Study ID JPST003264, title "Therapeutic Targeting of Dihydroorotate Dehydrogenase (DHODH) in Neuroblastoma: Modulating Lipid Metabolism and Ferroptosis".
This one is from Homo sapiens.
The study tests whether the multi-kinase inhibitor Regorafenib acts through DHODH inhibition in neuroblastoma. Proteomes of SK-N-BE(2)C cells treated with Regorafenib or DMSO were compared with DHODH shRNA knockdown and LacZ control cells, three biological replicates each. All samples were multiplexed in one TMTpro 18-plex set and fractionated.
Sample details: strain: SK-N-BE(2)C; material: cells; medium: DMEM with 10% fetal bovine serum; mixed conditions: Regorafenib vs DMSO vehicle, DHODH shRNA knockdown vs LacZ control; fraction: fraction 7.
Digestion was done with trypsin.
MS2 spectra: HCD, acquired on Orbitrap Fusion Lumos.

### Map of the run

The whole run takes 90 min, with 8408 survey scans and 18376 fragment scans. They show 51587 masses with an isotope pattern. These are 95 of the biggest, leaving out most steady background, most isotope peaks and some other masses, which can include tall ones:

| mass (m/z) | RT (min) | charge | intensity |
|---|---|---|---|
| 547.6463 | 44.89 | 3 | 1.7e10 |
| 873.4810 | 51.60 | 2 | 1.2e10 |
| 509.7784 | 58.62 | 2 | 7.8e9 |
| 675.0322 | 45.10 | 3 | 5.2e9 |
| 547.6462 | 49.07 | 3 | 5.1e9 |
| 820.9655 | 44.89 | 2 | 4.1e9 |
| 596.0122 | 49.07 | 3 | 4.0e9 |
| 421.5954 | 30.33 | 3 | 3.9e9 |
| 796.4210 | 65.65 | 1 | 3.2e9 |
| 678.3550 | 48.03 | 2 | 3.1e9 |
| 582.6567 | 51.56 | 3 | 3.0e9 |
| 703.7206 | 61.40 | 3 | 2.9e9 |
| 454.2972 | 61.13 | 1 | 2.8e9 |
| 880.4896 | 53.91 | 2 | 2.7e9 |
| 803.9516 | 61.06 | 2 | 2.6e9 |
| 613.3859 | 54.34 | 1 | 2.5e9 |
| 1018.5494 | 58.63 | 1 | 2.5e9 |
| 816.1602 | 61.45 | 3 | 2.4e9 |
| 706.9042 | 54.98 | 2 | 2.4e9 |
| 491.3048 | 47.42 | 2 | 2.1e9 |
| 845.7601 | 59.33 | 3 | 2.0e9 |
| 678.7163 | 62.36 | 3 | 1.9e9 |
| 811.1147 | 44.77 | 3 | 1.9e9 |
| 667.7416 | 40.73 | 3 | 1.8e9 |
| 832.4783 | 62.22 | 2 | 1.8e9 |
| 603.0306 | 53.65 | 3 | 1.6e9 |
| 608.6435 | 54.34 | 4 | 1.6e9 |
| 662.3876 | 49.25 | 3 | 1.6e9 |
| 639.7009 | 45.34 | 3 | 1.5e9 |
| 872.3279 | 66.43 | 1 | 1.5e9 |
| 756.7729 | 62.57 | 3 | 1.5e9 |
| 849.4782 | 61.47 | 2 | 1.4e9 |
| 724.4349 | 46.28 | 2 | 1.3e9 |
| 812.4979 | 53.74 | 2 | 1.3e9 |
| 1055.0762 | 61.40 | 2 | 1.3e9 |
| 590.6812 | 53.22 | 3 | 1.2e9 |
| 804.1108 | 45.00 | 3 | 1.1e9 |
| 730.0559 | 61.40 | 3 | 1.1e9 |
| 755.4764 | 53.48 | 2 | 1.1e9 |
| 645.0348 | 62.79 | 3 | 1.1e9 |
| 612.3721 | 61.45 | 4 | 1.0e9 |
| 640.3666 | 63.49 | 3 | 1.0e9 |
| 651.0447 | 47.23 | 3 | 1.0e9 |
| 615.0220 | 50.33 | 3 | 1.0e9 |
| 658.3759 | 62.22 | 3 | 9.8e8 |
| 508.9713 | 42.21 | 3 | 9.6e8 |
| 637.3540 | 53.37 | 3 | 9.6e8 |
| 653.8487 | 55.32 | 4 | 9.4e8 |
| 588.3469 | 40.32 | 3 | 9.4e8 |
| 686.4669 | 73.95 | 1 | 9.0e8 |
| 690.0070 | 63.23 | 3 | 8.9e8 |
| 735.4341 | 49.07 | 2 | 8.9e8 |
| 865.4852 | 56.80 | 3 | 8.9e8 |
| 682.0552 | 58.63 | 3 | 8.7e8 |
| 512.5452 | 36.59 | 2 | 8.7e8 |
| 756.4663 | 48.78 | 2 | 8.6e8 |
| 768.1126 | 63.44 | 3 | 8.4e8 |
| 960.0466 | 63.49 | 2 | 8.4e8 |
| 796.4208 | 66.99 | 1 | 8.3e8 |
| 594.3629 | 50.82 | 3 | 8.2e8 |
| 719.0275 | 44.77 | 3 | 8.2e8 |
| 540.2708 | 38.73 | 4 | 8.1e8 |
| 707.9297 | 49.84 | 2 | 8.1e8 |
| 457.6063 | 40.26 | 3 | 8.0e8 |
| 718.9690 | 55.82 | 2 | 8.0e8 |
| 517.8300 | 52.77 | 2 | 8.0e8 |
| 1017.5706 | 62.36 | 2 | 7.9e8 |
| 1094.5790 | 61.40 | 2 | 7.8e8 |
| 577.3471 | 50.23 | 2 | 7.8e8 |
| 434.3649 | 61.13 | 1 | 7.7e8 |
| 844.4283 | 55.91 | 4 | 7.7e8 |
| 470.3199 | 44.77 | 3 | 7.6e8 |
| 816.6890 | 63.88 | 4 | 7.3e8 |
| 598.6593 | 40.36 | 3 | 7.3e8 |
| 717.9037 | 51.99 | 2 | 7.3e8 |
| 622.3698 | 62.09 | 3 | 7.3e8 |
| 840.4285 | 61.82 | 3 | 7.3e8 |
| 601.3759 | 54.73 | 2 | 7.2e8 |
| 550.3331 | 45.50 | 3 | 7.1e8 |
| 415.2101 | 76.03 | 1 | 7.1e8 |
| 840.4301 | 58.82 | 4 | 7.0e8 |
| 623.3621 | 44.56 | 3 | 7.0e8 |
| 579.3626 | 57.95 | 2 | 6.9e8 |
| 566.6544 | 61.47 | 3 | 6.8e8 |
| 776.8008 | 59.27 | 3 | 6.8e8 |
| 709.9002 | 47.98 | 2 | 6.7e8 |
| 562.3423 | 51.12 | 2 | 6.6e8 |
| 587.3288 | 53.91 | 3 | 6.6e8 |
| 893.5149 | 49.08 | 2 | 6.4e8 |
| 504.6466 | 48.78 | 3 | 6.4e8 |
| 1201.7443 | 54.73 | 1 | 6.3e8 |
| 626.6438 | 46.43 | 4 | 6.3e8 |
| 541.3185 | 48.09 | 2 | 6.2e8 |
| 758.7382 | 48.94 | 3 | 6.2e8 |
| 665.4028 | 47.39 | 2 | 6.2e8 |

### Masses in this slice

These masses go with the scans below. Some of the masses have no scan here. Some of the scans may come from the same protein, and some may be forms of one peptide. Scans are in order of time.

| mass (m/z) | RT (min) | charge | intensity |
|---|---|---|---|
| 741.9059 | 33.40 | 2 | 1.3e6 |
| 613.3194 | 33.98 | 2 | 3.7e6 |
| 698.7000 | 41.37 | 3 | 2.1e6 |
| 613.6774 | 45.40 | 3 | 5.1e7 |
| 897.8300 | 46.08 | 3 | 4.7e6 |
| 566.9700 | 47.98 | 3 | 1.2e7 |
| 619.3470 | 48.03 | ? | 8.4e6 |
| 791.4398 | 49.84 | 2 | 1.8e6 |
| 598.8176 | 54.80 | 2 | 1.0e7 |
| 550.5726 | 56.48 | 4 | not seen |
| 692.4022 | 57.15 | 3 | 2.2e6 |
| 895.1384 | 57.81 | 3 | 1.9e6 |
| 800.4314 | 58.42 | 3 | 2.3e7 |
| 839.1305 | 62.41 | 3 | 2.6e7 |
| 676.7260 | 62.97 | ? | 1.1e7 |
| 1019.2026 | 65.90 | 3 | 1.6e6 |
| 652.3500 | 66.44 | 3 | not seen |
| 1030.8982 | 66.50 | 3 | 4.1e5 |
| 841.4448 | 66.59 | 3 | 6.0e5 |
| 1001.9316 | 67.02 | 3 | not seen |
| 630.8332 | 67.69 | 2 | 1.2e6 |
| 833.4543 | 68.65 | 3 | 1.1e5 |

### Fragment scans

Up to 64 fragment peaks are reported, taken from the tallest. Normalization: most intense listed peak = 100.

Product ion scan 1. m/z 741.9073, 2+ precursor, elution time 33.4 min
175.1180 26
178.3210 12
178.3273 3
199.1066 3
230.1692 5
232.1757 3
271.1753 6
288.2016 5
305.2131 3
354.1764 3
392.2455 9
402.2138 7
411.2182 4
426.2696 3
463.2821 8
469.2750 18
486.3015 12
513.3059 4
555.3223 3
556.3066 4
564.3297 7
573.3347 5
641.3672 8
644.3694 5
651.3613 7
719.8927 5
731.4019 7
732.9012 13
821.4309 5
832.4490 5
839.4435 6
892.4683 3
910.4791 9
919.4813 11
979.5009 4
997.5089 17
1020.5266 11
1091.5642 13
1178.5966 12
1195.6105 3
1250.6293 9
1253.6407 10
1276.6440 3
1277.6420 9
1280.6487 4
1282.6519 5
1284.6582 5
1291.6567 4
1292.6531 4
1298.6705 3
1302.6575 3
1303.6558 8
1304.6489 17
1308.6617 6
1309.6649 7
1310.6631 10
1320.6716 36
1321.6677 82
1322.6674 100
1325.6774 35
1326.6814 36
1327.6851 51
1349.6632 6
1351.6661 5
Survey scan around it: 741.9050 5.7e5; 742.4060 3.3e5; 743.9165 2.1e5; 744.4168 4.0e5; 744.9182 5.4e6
Putative IDs:
1) [TMTpro]-SATSTSASPTLR (confidence 99%)
From: Auxilin (DNAJC6, O75061)
Peak assignments: 175.1180 y1 +R; 288.2016 y2 +L; 486.3015 y4 +PT; 573.3347 y5 +S; 644.3694 y6 +A; 731.4019 y7 +S; 832.4490 y8 +T; 919.4813 y9 +S; 1020.5266 y10 +T; 1091.5642 y11 +A; 392.2455 b1 +[TMTpro]-S; 463.2821 b2 +A; 564.3297 b3 +T; 651.3613 b4 +S; 839.4435 b6 +TS; 910.4791 b7 +A; 997.5089 b8 +S; 1195.6105 b10 +PT; 271.1753 y2-17; 469.2750 y4-17; 555.3223 y5-18; 556.3066 y5-17; 821.4309 b6-18; 892.4683 b7-18; 979.5009 b8-18; 732.9012 precursor-18(2+); 305.2131 whole tag

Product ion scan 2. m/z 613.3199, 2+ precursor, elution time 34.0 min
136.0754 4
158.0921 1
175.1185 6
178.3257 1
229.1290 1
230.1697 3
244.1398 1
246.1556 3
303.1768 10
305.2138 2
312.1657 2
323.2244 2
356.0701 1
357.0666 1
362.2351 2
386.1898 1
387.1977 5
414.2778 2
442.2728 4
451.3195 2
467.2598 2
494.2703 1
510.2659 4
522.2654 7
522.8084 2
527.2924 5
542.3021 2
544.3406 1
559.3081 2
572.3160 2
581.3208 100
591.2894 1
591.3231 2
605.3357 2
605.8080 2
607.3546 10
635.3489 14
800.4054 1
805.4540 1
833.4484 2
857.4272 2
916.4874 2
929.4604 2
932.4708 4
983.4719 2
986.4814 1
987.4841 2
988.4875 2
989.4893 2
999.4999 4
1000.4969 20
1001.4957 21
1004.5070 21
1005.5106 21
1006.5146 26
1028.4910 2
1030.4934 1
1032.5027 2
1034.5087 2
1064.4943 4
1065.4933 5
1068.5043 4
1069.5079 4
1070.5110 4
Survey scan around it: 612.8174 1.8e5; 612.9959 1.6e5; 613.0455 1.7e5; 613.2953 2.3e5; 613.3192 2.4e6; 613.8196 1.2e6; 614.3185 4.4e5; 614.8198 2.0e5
Putative IDs:
1) [TMTpro]-GC[Carbamidomethyl]IPTM[Oxidation]AR (confidence 90%)
From: Mitochondrial 2-oxoglutarate/malate carrier protein (SLC25A11, Q02978)
Peak assignments: 175.1185 y1 +R; 246.1556 y2 +A; 591.2894 y5 +PTM[Oxidation]; 362.2351 b1 +[TMTpro]-G; 522.2654 b2 +C[Carbamidomethyl]; 635.3489 b3 +I; 833.4484 b5 +PT; 158.0921 y1-17; 229.1290 y2-17; 527.2924 y5-64; 800.4054 y7-64; 916.4874 b6-64; 494.2703 a2; 607.3546 a3; 805.4540 a5; 581.3208 precursor-64(2+); 305.2138 whole tag

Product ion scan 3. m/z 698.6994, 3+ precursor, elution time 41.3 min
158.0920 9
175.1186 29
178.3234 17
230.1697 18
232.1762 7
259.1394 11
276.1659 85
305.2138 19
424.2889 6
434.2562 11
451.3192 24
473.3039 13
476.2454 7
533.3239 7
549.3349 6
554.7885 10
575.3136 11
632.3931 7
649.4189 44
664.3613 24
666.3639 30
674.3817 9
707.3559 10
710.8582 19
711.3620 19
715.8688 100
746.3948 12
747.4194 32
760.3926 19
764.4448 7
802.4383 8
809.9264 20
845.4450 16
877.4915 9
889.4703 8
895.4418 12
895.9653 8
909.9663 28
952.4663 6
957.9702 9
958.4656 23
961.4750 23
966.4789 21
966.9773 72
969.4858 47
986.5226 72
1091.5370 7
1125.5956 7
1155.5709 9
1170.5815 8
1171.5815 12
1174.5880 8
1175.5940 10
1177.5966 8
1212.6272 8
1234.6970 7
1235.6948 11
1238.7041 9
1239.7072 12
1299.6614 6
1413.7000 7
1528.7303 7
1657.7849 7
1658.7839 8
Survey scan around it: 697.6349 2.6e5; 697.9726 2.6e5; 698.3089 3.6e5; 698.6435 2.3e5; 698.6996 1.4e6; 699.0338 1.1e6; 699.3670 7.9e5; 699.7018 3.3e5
Putative IDs:
1) [TMTpro]-PFDNSSRPSQVVAETR (confidence 99%)
From: Elongation factor 2 (EEF2, P13639)
Peak assignments: 175.1186 y1 +R; 276.1659 y2 +T; 476.2454 y4 +AE; 575.3136 y5 +V; 674.3817 y6 +V; 802.4383 y7 +Q; 889.4703 y8 +S; 986.5226 y9 +P; 715.8688 y13(2+); 549.3349 b2 +[TMTpro]-PF; 664.3613 b3 +D; 952.4663 b6 +NSS; 554.7885 b7(2+) +R; 710.8582 b10(2+) +PSQ; 760.3926 b11(2+) +V; 809.9264 b12(2+) +V; 845.4450 b13(2+) +A; 909.9663 b14(2+) +E; 158.0920 y1-17; 259.1394 y2-17; 1125.5956 y10-17; 1212.6272 y11-17; 1299.6614 y12-17; 1413.7000 y13-17; 707.3559 y13-17(2+); 1528.7303 y14-17; 1091.5370 b7-17; 305.2138 whole tag; 711.3620 b10(2+) 13C

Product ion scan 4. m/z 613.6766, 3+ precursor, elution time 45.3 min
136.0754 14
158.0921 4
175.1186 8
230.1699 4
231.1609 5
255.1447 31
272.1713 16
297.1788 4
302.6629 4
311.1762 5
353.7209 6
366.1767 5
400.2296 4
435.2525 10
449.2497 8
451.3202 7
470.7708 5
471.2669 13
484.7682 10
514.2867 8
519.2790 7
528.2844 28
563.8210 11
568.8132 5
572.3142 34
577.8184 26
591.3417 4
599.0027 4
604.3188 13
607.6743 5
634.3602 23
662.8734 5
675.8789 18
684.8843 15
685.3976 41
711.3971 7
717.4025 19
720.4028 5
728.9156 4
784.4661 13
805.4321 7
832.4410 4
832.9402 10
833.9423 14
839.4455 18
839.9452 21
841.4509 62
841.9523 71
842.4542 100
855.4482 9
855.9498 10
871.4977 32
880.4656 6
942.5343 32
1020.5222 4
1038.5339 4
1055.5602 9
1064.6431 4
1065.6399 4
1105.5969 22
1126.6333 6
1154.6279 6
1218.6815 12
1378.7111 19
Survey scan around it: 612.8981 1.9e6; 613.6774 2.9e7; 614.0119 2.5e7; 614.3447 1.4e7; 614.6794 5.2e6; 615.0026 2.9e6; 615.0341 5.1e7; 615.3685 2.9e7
Putative IDs:
1) [TMTpro]-RC[Carbamidomethyl]LYASVLTAQPR (confidence 99%)
From: Elongation factor 2 (EEF2, P13639)
Peak assignments: 175.1186 y1 +R; 272.1713 y2 +P; 400.2296 y3 +Q; 471.2669 y4 +A; 572.3142 y5 +T; 685.3976 y6 +L; 784.4661 y7 +V; 871.4977 y8 +S; 942.5343 y9 +A; 1105.5969 y10 +Y; 1218.6815 y11 +L; 1378.7111 y12 +C[Carbamidomethyl]; 231.1609 b1(2+) +[TMTpro]-R; 311.1762 b2(2+) +C[Carbamidomethyl]; 449.2497 b4(2+) +LY; 484.7682 b5(2+) +A; 1055.5602 b6 +S; 528.2844 b6(2+); 1154.6279 b7 +V; 577.8184 b7(2+); 634.3602 b8(2+) +L; 684.8843 b9(2+) +T; 720.4028 b10(2+) +A; 158.0921 y1-17; 255.1447 y2-17; 604.3188 b2-17; 302.6629 b2-17(2+); 717.4025 b3-17; 880.4656 b4-17; 1038.5339 b6-17; 519.2790 b6-18(2+); 568.8132 b7-18(2+); 675.8789 b9-18(2+); 711.3971 b10-18(2+); 1126.6333 a7; 607.6743 precursor-18(3+); 136.0754 imm Y

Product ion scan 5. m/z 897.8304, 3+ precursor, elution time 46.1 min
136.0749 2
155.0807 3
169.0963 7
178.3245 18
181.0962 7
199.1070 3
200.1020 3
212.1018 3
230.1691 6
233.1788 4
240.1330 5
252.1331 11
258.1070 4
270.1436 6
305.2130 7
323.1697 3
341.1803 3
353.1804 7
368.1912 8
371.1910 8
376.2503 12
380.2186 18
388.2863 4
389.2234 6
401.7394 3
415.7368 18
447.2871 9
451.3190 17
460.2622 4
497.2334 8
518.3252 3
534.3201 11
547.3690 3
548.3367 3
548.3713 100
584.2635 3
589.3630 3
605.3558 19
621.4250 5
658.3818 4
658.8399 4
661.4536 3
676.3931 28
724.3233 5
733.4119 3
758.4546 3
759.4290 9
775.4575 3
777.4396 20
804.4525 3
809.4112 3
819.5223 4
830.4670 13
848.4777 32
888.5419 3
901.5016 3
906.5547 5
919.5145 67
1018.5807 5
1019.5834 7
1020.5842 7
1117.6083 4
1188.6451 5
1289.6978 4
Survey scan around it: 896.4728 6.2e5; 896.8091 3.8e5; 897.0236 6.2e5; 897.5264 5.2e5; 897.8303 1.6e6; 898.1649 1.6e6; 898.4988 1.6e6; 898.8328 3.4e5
Putative IDs:
1) [TMTpro]-AASAATAAPTATPAAQESGTIPK[TMTpro] (confidence 99%)
From: Alkyldihydroxyacetonephosphate synthase, peroxisomal (AGPS, O00116)
Peak assignments: 451.3190 y1 +K[TMTpro]; 548.3713 y2 +P; 661.4536 y3 +I; 819.5223 y5 +GT; 906.5547 y6 +S; 376.2503 b1 +[TMTpro]-A; 447.2871 b2 +A; 534.3201 b3 +S; 605.3558 b4 +A; 676.3931 b5 +A; 777.4396 b6 +T; 848.4777 b7 +A; 919.5145 b8 +A; 1117.6083 b10 +PT; 1188.6451 b11 +A; 1289.6978 b12 +T; 888.5419 y6-18; 658.3818 b5-18; 759.4290 b6-18; 830.4670 b7-18; 901.5016 b8-18; 169.0963 int AP; 181.0962 int PT-18; 199.1070 int PT; 200.1020 int AQ; 240.1330 int AAP; 252.1331 int APT-18; 258.1070 int QE; 270.1436 int APT; 341.1803 int TAAP; 368.1912 int PAAQ; 371.1910 int PTAT; 497.2334 int PAAQE; 584.2635 int PAAQES; 305.2130 whole tag

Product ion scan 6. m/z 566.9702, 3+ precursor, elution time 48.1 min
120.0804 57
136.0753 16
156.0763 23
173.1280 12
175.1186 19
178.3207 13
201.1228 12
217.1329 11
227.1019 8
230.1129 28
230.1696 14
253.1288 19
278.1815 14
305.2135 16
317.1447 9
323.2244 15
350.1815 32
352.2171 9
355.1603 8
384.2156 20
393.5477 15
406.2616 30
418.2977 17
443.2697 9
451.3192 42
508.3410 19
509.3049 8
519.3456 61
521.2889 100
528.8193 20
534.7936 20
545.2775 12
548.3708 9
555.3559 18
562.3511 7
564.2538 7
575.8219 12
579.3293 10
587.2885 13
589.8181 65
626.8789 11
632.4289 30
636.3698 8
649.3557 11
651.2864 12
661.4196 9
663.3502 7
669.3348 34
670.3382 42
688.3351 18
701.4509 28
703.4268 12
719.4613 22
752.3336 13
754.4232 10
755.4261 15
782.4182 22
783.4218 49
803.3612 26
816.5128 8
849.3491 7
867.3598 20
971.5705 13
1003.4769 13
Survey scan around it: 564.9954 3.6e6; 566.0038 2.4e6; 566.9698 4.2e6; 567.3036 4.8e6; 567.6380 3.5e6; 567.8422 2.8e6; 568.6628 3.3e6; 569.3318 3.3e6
Putative IDs:
1) [TMTpro]-TIISLDTSQM[Oxidation]NR (confidence 99%)
From: Alkyldihydroxyacetonephosphate synthase, peroxisomal (AGPS, O00116)
Peak assignments: 175.1186 y1 +R; 564.2538 y4 +QM[Oxidation]N; 651.2864 y5 +S; 752.3336 y6 +T; 867.3598 y7 +D; 406.2616 b1 +[TMTpro]-T; 519.3456 b2 +I; 632.4289 b3 +I; 719.4613 b4 +S; 587.2885 y5-64; 317.1447 y5-18(2+); 688.3351 y6-64; 803.3612 y7-64; 849.3491 y7-18; 1003.4769 y9-64; 701.4509 b4-18; 305.2135 whole tag

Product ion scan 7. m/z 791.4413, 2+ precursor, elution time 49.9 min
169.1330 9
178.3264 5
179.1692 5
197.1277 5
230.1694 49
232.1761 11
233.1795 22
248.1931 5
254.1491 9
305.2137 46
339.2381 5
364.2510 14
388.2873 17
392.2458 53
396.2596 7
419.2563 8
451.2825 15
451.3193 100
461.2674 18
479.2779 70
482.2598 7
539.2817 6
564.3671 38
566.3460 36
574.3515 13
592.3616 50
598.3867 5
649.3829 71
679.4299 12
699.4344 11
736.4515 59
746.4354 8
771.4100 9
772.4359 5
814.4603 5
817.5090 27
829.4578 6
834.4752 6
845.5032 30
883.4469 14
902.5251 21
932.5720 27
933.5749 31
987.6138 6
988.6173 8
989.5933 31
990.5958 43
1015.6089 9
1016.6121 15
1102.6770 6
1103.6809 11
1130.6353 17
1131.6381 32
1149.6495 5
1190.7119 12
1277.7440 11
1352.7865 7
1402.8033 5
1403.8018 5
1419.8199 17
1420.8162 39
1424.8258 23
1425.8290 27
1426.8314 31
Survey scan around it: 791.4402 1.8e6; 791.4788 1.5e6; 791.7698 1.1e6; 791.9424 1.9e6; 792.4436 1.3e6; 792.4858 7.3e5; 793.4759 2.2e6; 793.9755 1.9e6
Putative IDs:
1) [TMTpro]-NTTFDTFK[TMTpro] (confidence 90%)
From: ATP-dependent RNA helicase DHX8 (DHX8, Q14562)
Peak assignments: 451.3193 y1 +K[TMTpro]; 598.3867 y2 +F; 699.4344 y3 +T; 814.4603 y4 +D; 419.2563 b1 +[TMTpro]-N; 883.4469 b5; 305.2137 whole tag

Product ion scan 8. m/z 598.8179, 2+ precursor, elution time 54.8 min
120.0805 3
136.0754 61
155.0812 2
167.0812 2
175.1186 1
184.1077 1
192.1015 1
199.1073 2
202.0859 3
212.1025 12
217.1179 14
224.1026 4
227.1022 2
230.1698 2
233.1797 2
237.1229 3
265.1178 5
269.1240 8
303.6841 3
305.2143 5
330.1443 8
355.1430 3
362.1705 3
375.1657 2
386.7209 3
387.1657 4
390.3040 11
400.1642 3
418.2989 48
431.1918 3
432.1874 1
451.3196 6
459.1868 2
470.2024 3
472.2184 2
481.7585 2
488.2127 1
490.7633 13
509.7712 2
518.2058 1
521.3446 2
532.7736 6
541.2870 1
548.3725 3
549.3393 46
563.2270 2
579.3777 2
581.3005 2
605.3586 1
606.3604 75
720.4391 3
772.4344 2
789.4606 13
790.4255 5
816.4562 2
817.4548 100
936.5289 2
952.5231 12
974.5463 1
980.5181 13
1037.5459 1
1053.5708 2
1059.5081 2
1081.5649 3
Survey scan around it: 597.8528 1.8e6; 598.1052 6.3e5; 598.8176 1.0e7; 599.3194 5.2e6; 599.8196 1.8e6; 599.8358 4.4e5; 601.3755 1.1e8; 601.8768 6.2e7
Putative IDs:
1) [TMTpro]-IMGPNYTP (confidence 99%)
From: Elongation factor 2 (EEF2, P13639)
Peak assignments: 217.1179 y2 +TP; 418.2989 b1 +[TMTpro]-I; 549.3393 b2 +M; 606.3604 b3 +G; 817.4548 b5 +PN; 980.5181 b6 +Y; 1081.5649 b7 +T; 199.1073 y2-18; 362.1705 y3-18; 390.3040 a1; 521.3446 a2; 789.4606 a5; 952.5231 a6; 1053.5708 a7; 155.0812 int GP; 184.1077 int PN-28; 212.1025 int PN; 237.1229 int YT-28; 265.1178 int YT; 269.1240 int GPN; 375.1657 int PNY; 400.1642 int MGPN; 432.1874 int GPNY; 136.0754 imm Y; 305.2143 whole tag

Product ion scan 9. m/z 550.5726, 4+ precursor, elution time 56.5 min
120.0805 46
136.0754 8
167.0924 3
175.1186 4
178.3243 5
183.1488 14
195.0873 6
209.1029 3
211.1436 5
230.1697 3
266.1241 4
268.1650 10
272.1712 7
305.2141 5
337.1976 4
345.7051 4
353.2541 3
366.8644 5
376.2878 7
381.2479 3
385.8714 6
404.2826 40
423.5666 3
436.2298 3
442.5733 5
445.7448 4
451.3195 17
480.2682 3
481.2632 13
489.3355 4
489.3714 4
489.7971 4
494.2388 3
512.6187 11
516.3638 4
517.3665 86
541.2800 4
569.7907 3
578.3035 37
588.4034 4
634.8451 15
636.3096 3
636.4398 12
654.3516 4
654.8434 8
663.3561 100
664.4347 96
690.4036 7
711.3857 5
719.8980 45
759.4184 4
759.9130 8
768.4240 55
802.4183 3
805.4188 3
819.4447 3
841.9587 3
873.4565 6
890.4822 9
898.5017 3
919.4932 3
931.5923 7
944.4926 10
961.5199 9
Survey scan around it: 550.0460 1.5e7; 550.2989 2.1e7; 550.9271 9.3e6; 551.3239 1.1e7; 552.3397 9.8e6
Putative IDs:
1) [TMTpro]-VLFPLGLGHAAEYVRPR (confidence 99%)
From: Ubiquinone biosynthesis monooxygenase COQ6, mitochondrial (COQ6, Q9Y2Z9)
Peak assignments: 175.1186 y1 +R; 272.1712 y2 +P; 690.4036 y5 +YVR; 345.7051 y5(2+); 819.4447 y6 +E; 890.4822 y7 +A; 445.7448 y7(2+); 961.5199 y8 +A; 481.2632 y8(2+); 366.8644 y9(3+) +H; 578.3035 y10(2+) +G; 385.8714 y10(3+); 634.8451 y11(2+) +L; 423.5666 y11(3+); 663.3561 y12(2+) +G; 442.5733 y12(3+); 719.8980 y13(2+) +L; 480.2682 y13(3+); 768.4240 y14(2+) +P; 512.6187 y14(3+); 841.9587 y15(2+) +F; 898.5017 y16(2+) +L; 404.2826 b1 +[TMTpro]-V; 517.3665 b2 +L; 664.4347 b3 +F; 931.5923 b6 +PLG; 802.4183 y6-17; 873.4565 y7-17; 944.4926 y8-17; 541.2800 y9-17(2+); 569.7907 y10-17(2+); 654.3516 y12-18(2+); 654.8434 y12-17(2+); 711.3857 y13-17(2+); 759.4184 y14-18(2+); 759.9130 y14-17(2+); 376.2878 a1; 489.3714 a2; 636.4398 a3; 167.0924 int GH-28; 183.1488 int PL-28; 195.0873 int GH; 209.1029 int HA; 211.1436 int PL; 266.1241 int GHA; 268.1650 int PLG; 381.2479 int PLGL; 120.0805 imm F; 136.0754 imm Y; 305.2141 whole tag

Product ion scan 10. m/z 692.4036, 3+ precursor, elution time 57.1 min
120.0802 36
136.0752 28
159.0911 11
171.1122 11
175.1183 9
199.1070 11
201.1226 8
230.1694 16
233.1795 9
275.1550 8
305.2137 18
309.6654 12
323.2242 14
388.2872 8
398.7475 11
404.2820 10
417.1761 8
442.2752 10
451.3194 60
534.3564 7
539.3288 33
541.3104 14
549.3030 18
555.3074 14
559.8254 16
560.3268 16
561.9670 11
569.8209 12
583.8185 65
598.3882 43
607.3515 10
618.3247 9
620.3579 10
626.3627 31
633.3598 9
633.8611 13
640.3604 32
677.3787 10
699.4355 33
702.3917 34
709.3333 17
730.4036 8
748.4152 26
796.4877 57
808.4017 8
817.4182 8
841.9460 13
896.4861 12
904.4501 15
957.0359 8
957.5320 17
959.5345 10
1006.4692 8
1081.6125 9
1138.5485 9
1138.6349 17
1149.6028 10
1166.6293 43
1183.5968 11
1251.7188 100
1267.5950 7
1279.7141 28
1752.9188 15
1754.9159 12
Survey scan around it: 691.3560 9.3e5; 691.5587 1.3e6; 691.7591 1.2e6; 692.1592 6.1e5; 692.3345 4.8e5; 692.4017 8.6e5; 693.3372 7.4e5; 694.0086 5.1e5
Putative IDs:
1) [TMTpro]-RYPLSGMGLPTFK[TMTpro] (confidence 99%)
From: Alkyldihydroxyacetonephosphate synthase, peroxisomal (AGPS, O00116)
Peak assignments: 451.3194 y1 +K[TMTpro]; 598.3882 y2 +F; 699.4355 y3 +T; 796.4877 y4 +P; 398.7475 y4(2+); 555.3074 b7(2+); 1166.6293 b8 +G; 583.8185 b8(2+); 1279.7141 b9 +L; 640.3604 b9(2+); 607.3515 b2-17; 1149.6028 b8-17; 730.4036 b11-18(2+); 1138.6349 a8; 1251.7188 a9; 120.0802 imm F; 136.0752 imm Y; 305.2137 whole tag

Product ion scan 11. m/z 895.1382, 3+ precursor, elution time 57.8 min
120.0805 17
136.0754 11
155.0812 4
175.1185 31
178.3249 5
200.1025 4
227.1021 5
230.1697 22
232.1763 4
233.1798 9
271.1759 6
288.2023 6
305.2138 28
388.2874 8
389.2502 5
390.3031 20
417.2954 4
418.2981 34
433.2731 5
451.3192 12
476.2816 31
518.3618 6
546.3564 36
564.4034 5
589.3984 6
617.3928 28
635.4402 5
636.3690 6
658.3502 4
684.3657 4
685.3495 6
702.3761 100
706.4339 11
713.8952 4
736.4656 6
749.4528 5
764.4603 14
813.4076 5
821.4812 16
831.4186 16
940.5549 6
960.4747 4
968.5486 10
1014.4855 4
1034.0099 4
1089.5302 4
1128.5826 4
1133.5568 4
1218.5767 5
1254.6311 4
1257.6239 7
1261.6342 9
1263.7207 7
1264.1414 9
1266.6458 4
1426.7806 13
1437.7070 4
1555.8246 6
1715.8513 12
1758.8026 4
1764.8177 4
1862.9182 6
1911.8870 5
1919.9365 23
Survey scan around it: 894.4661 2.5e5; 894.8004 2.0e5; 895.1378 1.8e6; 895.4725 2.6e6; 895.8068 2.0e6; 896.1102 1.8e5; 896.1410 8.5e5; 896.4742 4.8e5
Putative IDs:
1) [TMTpro]-LQAFGFC[Carbamidomethyl]EYK[TMTpro]EPESTLR (confidence 99%)
From: RNA-binding protein 25 (RBM25, P49756)
Peak assignments: 175.1185 y1 +R; 288.2023 y2 +L; 389.2502 y3 +T; 476.2816 y4 +S; 702.3761 y6 +PE; 831.4186 y7 +E; 1263.7207 y8 +K[TMTpro]; 1426.7806 y9 +Y; 713.8952 y9(2+); 1555.8246 y10 +E; 1715.8513 y11 +C[Carbamidomethyl]; 1862.9182 y12 +F; 1919.9365 y13 +G; 960.4747 y13(2+); 1034.0099 y14(2+) +F; 1133.5568 y16(2+) +QA; 418.2981 b1 +[TMTpro]-L; 546.3564 b2 +Q; 617.3928 b3 +A; 764.4603 b4 +F; 821.4812 b5 +G; 968.5486 b6 +F; 1128.5826 b7 +C[Carbamidomethyl]; 1257.6239 b8 +E; 271.1759 y2-17; 684.3657 y6-18; 685.3495 y6-17; 813.4076 y7-18; 390.3031 a1; 518.3618 a2; 589.3984 a3; 736.4656 a4; 940.5549 a6; 200.1025 int QA; 227.1021 int EP; 120.0805 imm F; 136.0754 imm Y; 305.2138 whole tag

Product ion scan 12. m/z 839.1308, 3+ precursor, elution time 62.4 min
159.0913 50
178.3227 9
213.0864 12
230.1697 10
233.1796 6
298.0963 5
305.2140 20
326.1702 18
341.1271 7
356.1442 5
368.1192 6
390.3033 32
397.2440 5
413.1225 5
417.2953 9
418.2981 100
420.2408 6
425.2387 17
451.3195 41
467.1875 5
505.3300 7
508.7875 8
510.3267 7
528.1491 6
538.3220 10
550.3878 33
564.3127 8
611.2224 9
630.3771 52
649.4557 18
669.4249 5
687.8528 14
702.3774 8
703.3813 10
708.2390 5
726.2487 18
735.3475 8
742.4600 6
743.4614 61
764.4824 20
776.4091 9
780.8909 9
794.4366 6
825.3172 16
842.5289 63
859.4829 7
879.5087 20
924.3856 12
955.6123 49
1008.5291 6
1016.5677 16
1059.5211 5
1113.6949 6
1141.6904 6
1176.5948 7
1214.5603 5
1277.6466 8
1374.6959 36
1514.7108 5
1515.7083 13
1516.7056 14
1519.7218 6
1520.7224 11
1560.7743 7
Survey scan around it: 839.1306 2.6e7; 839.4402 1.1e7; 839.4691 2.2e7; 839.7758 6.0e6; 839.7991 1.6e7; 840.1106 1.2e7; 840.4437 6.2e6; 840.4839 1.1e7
Putative IDs:
1) [TMTpro]-IPDIVLWPTC[Carbamidomethyl]HDDVVK[TMTpro] (confidence 99%)
From: Alkyldihydroxyacetonephosphate synthase, peroxisomal (AGPS, O00116)
Peak assignments: 451.3195 y1 +K[TMTpro]; 550.3878 y2 +V; 649.4557 y3 +V; 764.4824 y4 +D; 879.5087 y5 +D; 1016.5677 y6 +H; 508.7875 y6(2+); 1176.5948 y7 +C[Carbamidomethyl]; 1277.6466 y8 +T; 1374.6959 y9 +P; 687.8528 y9(2+); 1560.7743 y10 +W; 780.8909 y10(2+); 418.2981 b1 +[TMTpro]-I; 630.3771 b3 +PD; 743.4614 b4 +I; 842.5289 b5 +V; 955.6123 b6 +L; 1141.6904 b7 +W; 390.3033 a1; 1113.6949 a7; 213.0864 int PD; 298.0963 int C[Carbamidomethyl]H; 326.1702 int PDI; 368.1192 int HDD; 413.1225 int C[Carbamidomethyl]HD; 425.2387 int PDIV; 467.1875 int HDDV; 528.1491 int C[Carbamidomethyl]HDD; 538.3220 int PDIVL; 611.2224 int PTC[Carbamidomethyl]HD; 726.2487 int PTC[Carbamidomethyl]HDD; 159.0913 imm W; 305.2140 whole tag

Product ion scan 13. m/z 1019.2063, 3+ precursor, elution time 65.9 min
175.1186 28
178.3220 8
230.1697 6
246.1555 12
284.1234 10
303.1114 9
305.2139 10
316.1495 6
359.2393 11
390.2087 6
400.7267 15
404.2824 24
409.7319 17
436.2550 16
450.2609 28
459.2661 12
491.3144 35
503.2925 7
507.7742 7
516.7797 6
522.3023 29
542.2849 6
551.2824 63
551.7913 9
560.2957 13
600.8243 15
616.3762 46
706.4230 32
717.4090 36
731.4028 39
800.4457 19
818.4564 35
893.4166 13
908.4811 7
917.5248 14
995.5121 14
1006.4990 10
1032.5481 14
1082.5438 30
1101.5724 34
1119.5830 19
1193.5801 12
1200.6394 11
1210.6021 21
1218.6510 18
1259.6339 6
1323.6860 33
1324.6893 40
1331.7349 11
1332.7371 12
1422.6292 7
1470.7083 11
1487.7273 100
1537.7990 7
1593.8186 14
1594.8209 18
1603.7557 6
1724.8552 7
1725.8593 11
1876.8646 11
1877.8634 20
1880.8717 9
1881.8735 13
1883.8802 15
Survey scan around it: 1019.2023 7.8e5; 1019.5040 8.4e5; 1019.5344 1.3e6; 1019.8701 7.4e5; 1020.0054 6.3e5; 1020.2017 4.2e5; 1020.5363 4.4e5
Putative IDs:
1) [TMTpro]-VSPETVDSVIMGNVLQSSSDAIYLAR (confidence 90%)
From: 3-ketoacyl-CoA thiolase, mitochondrial (ACAA2, P42765)
Peak assignments: 175.1186 y1 +R; 246.1555 y2 +A; 359.2393 y3 +L; 522.3023 y4 +Y; 706.4230 y6 +AI; 908.4811 y8 +SD; 995.5121 y9 +S; 1082.5438 y10 +S; 1210.6021 y11 +Q; 1323.6860 y12 +L; 1593.8186 y15 +GNV; 1724.8552 y16 +M; 404.2824 b1 +[TMTpro]-V; 491.3144 b2 +S; 717.4090 b4 +PE; 818.4564 b5 +T; 917.5248 b6 +V; 1032.5481 b7 +D; 1119.5830 b8 +S; 1218.6510 b9 +V; 1331.7349 b10 +I; 1193.5801 y11-17; 800.4457 b5-18; 1101.5724 b8-18; 1200.6394 b9-18; 303.1114 int MGN; 316.1495 int TVD; 305.2139 whole tag; 1324.6893 y12 13C; 1332.7371 b10 13C; 1594.8209 y15 13C; 1725.8593 y16 13C

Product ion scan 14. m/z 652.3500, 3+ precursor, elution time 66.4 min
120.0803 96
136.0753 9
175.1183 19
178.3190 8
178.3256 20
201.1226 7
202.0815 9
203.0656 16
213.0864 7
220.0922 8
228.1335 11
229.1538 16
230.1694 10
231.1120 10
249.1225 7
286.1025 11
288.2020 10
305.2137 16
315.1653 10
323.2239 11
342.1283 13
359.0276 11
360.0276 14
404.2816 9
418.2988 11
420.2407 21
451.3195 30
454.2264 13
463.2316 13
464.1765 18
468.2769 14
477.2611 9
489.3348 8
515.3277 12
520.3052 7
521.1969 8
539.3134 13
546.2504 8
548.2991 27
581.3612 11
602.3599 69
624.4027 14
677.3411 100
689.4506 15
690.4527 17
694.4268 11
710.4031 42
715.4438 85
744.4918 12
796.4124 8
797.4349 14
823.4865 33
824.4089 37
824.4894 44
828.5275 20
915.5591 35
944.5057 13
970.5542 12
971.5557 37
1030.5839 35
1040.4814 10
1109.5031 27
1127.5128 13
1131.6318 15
Putative IDs:
1) [TMTpro]-N[Deamidated]GAEFTDSLISNLLR (confidence 99%)
From: ATP-dependent RNA helicase DHX8 (DHX8, Q14562)
Peak assignments: 175.1183 y1 +R; 288.2020 y2 +L; 515.3277 y4 +NL; 602.3599 y5 +S; 715.4438 y6 +I; 828.5275 y7 +L; 915.5591 y8 +S; 1030.5839 y9 +D; 1131.6318 y10 +T; 420.2407 b1 +[TMTpro]-N[Deamidated]; 477.2611 b2 +G; 548.2991 b3 +A; 677.3411 b4 +E; 824.4089 b5 +F; 1040.4814 b7 +TD; 1127.5128 b8 +S; 1109.5031 b8-18; 520.3052 a3; 796.4124 a5; 201.1226 int SL; 202.0815 int SN; 203.0656 int DS; 228.1335 int NL; 231.1120 int FT-18; 249.1225 int FT; 315.1653 int ISN; 120.0803 imm F; 305.2137 whole tag

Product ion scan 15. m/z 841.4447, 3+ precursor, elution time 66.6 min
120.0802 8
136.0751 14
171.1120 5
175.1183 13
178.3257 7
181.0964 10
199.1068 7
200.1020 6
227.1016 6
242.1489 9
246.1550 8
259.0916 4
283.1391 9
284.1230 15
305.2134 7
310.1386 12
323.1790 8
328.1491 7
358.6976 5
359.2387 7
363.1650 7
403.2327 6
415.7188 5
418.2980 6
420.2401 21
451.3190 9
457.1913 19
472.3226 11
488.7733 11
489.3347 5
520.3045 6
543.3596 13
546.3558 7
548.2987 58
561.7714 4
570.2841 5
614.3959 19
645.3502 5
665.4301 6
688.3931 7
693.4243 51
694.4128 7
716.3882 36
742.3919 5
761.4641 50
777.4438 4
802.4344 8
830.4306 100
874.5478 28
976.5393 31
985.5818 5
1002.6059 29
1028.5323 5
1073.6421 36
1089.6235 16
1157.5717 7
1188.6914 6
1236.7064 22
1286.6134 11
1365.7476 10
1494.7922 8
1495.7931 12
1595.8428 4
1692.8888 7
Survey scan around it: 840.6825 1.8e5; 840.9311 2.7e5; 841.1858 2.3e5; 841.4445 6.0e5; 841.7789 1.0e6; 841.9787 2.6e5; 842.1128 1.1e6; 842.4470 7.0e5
Putative IDs:
1) [TMTpro]-DQPANPTEEYAQLFAALIAR (confidence 99%)
From: Mediator of RNA polymerase II transcription subunit 21 (MED21, Q13503)
Peak assignments: 175.1183 y1 +R; 246.1550 y2 +A; 359.2387 y3 +I; 472.3226 y4 +L; 543.3596 y5 +A; 614.3959 y6 +A; 761.4641 y7 +F; 874.5478 y8 +L; 1002.6059 y9 +Q; 1073.6421 y10 +A; 1236.7064 y11 +Y; 1365.7476 y12 +E; 1494.7922 y13 +E; 1595.8428 y14 +T; 1692.8888 y15 +P; 420.2401 b1 +[TMTpro]-D; 548.2987 b2 +Q; 645.3502 b3 +P; 716.3882 b4 +A; 830.4306 b5 +N; 1028.5323 b7 +PT; 1157.5717 b8 +E; 1286.6134 b9 +E; 985.5818 y9-17; 520.3045 a2; 688.3931 a4; 802.4344 a5; 171.1120 int PT-28; 181.0964 int PT-18; 199.1068 int PT; 200.1020 int AQ; 242.1489 int QL; 259.0916 int EE; 283.1391 int PAN; 310.1386 int PTE-18; 328.1491 int PTE; 363.1650 int YAQ; 403.2327 int LFAA; 457.1913 int PTEE; 120.0802 imm F; 136.0751 imm Y; 305.2134 whole tag; 1495.7931 y13 13C

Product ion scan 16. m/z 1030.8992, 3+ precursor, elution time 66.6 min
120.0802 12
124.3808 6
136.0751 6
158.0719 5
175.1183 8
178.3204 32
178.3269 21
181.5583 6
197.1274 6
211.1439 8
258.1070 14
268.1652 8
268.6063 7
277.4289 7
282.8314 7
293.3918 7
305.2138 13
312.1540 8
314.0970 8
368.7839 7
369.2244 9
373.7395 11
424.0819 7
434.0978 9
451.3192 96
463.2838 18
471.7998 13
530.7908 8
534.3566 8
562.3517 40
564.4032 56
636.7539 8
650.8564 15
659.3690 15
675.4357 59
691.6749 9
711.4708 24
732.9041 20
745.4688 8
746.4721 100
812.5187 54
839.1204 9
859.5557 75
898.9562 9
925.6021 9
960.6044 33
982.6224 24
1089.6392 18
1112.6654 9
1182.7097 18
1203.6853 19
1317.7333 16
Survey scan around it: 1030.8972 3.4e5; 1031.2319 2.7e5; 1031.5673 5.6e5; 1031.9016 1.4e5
Putative IDs:
1) [TMTpro]-GTVLALTENNFDDTIAEGITFIK[TMTpro] (confidence 99%)
From: Thioredoxin domain-containing protein 5 (TXNDC5, Q8NBS9)
Peak assignments: 451.3192 y1 +K[TMTpro]; 564.4032 y2 +I; 711.4708 y3 +F; 812.5187 y4 +T; 925.6021 y5 +I; 982.6224 y6 +G; 1182.7097 y8 +AE; 463.2838 b2 +[TMTpro]-GT; 562.3517 b3 +V; 675.4357 b4 +L; 746.4721 b5 +A; 859.5557 b6 +L; 960.6044 b7 +T; 1089.6392 b8 +E; 1203.6853 b9 +N; 1317.7333 b10 +N; 534.3566 a3; 258.1070 int AEG; 120.0802 imm F; 305.2138 whole tag

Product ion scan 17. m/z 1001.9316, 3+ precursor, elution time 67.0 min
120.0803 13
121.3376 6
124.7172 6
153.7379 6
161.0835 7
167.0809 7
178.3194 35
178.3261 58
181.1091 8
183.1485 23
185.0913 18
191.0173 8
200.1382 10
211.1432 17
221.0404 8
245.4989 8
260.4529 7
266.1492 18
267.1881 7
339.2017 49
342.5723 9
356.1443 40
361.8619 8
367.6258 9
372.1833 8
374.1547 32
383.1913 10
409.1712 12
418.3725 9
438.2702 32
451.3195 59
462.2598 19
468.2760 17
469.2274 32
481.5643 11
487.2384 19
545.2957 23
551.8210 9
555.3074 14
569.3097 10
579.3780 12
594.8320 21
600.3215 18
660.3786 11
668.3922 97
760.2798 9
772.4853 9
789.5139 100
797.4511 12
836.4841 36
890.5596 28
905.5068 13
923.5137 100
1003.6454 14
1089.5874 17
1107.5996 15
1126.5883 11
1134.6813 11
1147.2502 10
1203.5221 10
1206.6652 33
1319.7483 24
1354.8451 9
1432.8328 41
Putative IDs:
1) [TMTpro]-YSLPASPSVILPIQVMLTPLQK[TMTpro] (confidence 99%)
From: RAD50-interacting protein 1 (RINT1, Q6NUQ1)
Peak assignments: 451.3195 y1 +K[TMTpro]; 579.3780 y2 +Q; 789.5139 y4 +PL; 890.5596 y5 +T; 1003.6454 y6 +L; 1134.6813 y7 +M; 468.2760 b1 +[TMTpro]-Y; 555.3074 b2 +S; 668.3922 b3 +L; 836.4841 b5 +PA; 923.5137 b6 +S; 1107.5996 b8 +PS; 1206.6652 b9 +V; 1319.7483 b10 +I; 1432.8328 b11 +L; 772.4853 y4-17; 905.5068 b6-18; 1089.5874 b8-18; 167.0809 int SP-18; 183.1485 int LP-28; 185.0913 int SP; 211.1432 int LP; 339.2017 int PIQ; 438.2702 int PIQV; 569.3097 int PIQVM

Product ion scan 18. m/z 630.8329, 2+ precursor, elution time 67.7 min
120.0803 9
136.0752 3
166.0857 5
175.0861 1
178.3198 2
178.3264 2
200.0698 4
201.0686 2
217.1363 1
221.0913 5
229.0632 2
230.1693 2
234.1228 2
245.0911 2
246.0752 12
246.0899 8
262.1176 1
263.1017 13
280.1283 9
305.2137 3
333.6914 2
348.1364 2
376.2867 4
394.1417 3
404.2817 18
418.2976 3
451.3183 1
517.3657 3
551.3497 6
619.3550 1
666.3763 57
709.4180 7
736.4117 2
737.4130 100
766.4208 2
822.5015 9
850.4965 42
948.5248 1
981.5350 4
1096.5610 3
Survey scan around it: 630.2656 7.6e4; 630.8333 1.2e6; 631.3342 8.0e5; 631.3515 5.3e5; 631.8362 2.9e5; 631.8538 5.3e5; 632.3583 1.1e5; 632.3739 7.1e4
Putative IDs:
1) [TMTpro]-VFDAIMNF (confidence 99%)
From: Elongation factor 2 (EEF2, P13639)
Peak assignments: 166.0857 y1 +F; 280.1283 y2 +N; 404.2817 b1 +[TMTpro]-V; 551.3497 b2 +F; 666.3763 b3 +D; 737.4130 b4 +A; 850.4965 b5 +I; 981.5350 b6 +M; 262.1176 y2-18; 263.1017 y2-17; 394.1417 y3-17; 376.2867 a1; 709.4180 a4; 822.5015 a5; 246.0899 int MN; 120.0803 imm F; 305.2137 whole tag

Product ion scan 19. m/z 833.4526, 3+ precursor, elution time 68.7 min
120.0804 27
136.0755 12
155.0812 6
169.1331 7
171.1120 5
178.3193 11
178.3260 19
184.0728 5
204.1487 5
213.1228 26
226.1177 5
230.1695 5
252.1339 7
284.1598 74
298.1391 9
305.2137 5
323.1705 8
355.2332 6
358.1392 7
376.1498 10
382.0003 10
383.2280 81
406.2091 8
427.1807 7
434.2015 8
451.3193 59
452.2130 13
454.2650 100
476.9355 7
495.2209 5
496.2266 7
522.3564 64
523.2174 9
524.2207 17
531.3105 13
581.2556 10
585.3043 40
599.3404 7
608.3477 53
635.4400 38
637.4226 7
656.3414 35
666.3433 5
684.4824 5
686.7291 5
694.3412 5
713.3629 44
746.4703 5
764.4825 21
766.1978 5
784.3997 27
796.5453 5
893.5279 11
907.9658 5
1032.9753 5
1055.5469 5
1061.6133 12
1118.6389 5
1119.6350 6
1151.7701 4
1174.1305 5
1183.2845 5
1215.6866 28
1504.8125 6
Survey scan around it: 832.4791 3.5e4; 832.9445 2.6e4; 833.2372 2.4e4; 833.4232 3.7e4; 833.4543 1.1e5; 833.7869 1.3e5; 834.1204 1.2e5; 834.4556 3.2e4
Putative IDs:
1) [Acetyl]-AVAVAMAGALIGSEPGPAEELAK[TMTpro] (confidence 99%)
From: ATP-dependent RNA helicase DHX8 (DHX8, Q14562)
Peak assignments: 451.3193 y1 +K[TMTpro]; 522.3564 y2 +A; 635.4400 y3 +L; 764.4825 y4 +E; 893.5279 y5 +E; 1061.6133 y7 +PA; 531.3105 y7(2+); 1118.6389 y8 +G; 1215.6866 y9 +P; 608.3477 y9(2+); 213.1228 b2 +[Acetyl]-AV; 284.1598 b3 +A; 383.2280 b4 +V; 454.2650 b5 +A; 585.3043 b6 +M; 656.3414 b7 +A; 713.3629 b8 +G; 784.3997 b9 +A; 746.4703 y4-18; 599.3404 y9-18(2+); 355.2332 a4; 155.0812 int PG; 171.1120 int VA; 226.1177 int GPA; 252.1339 int PGP; 298.1391 int PAE; 323.1705 int PGPA; 427.1807 int PAEE; 452.2130 int PGPAE; 581.2556 int PGPAEE; 305.2137 whole tag; 1119.6350 y8 13C

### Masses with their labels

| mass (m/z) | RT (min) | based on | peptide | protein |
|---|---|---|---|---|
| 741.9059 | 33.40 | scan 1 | [TMTpro]-SATSTSASPTLR | DNAJC6 |
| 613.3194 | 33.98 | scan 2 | [TMTpro]-GC[Carbamidomethyl]IPTM[Oxidation]AR | SLC25A11 |
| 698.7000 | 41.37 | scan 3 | [TMTpro]-PFDNSSRPSQVVAETR | EEF2 |
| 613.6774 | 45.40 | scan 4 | [TMTpro]-RC[Carbamidomethyl]LYASVLTAQPR | EEF2 |
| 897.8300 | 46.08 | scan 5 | [TMTpro]-AASAATAAPTATPAAQESGTIPK[TMTpro] | AGPS |
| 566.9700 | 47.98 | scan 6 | [TMTpro]-TIISLDTSQM[Oxidation]NR | AGPS |
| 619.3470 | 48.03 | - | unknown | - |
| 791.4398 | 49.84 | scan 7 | [TMTpro]-NTTFDTFK[TMTpro] | DHX8 |
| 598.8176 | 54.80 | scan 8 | [TMTpro]-IMGPNYTP | EEF2 |
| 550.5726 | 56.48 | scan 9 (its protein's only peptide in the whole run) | [TMTpro]-VLFPLGLGHAAEYVRPR | COQ6 (rests on one peptide) |
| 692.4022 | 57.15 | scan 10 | [TMTpro]-RYPLSGMGLPTFK[TMTpro] | AGPS |
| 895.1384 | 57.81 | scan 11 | [TMTpro]-LQAFGFC[Carbamidomethyl]EYK[TMTpro]EPESTLR | RBM25 |
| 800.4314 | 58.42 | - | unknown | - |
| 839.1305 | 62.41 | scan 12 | [TMTpro]-IPDIVLWPTC[Carbamidomethyl]HDDVVK[TMTpro] | AGPS |
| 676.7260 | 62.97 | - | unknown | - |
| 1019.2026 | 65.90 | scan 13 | [TMTpro]-VSPETVDSVIMGNVLQSSSDAIYLAR | ACAA2 |
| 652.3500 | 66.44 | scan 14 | [TMTpro]-N[Deamidated]GAEFTDSLISNLLR | DHX8 |
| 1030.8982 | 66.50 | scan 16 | [TMTpro]-GTVLALTENNFDDTIAEGITFIK[TMTpro] | TXNDC5 |
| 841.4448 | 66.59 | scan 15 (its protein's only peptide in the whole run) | [TMTpro]-DQPANPTEEYAQLFAALIAR | MED21 (rests on one peptide) |
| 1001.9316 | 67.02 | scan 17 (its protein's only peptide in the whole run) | [TMTpro]-YSLPASPSVILPIQVMLTPLQK[TMTpro] | RINT1 (rests on one peptide) |
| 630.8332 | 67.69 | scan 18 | [TMTpro]-VFDAIMNF | EEF2 |
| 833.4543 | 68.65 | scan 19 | [Acetyl]-AVAVAMAGALIGSEPGPAEELAK[TMTpro] | DHX8 |

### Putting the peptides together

- Scans 3, 4, 8 and 18: 4 peptides of Elongation factor 2 (EEF2, P13639). These scans cover residues 300-307, 429-436, 727-739 and 824-839 of its 858 residues.
- Scans 5, 6, 10 and 12: 4 peptides of Alkyldihydroxyacetonephosphate synthase, peroxisomal (AGPS, O00116). These scans cover residues 63-85, 117-129, 205-220 and 254-265 of its 658 residues.
- Scans 7, 14 and 19: 3 peptides of ATP-dependent RNA helicase DHX8 (DHX8, Q14562). These scans cover residues 2-24, 60-67 and 73-87 of its 1220 residues.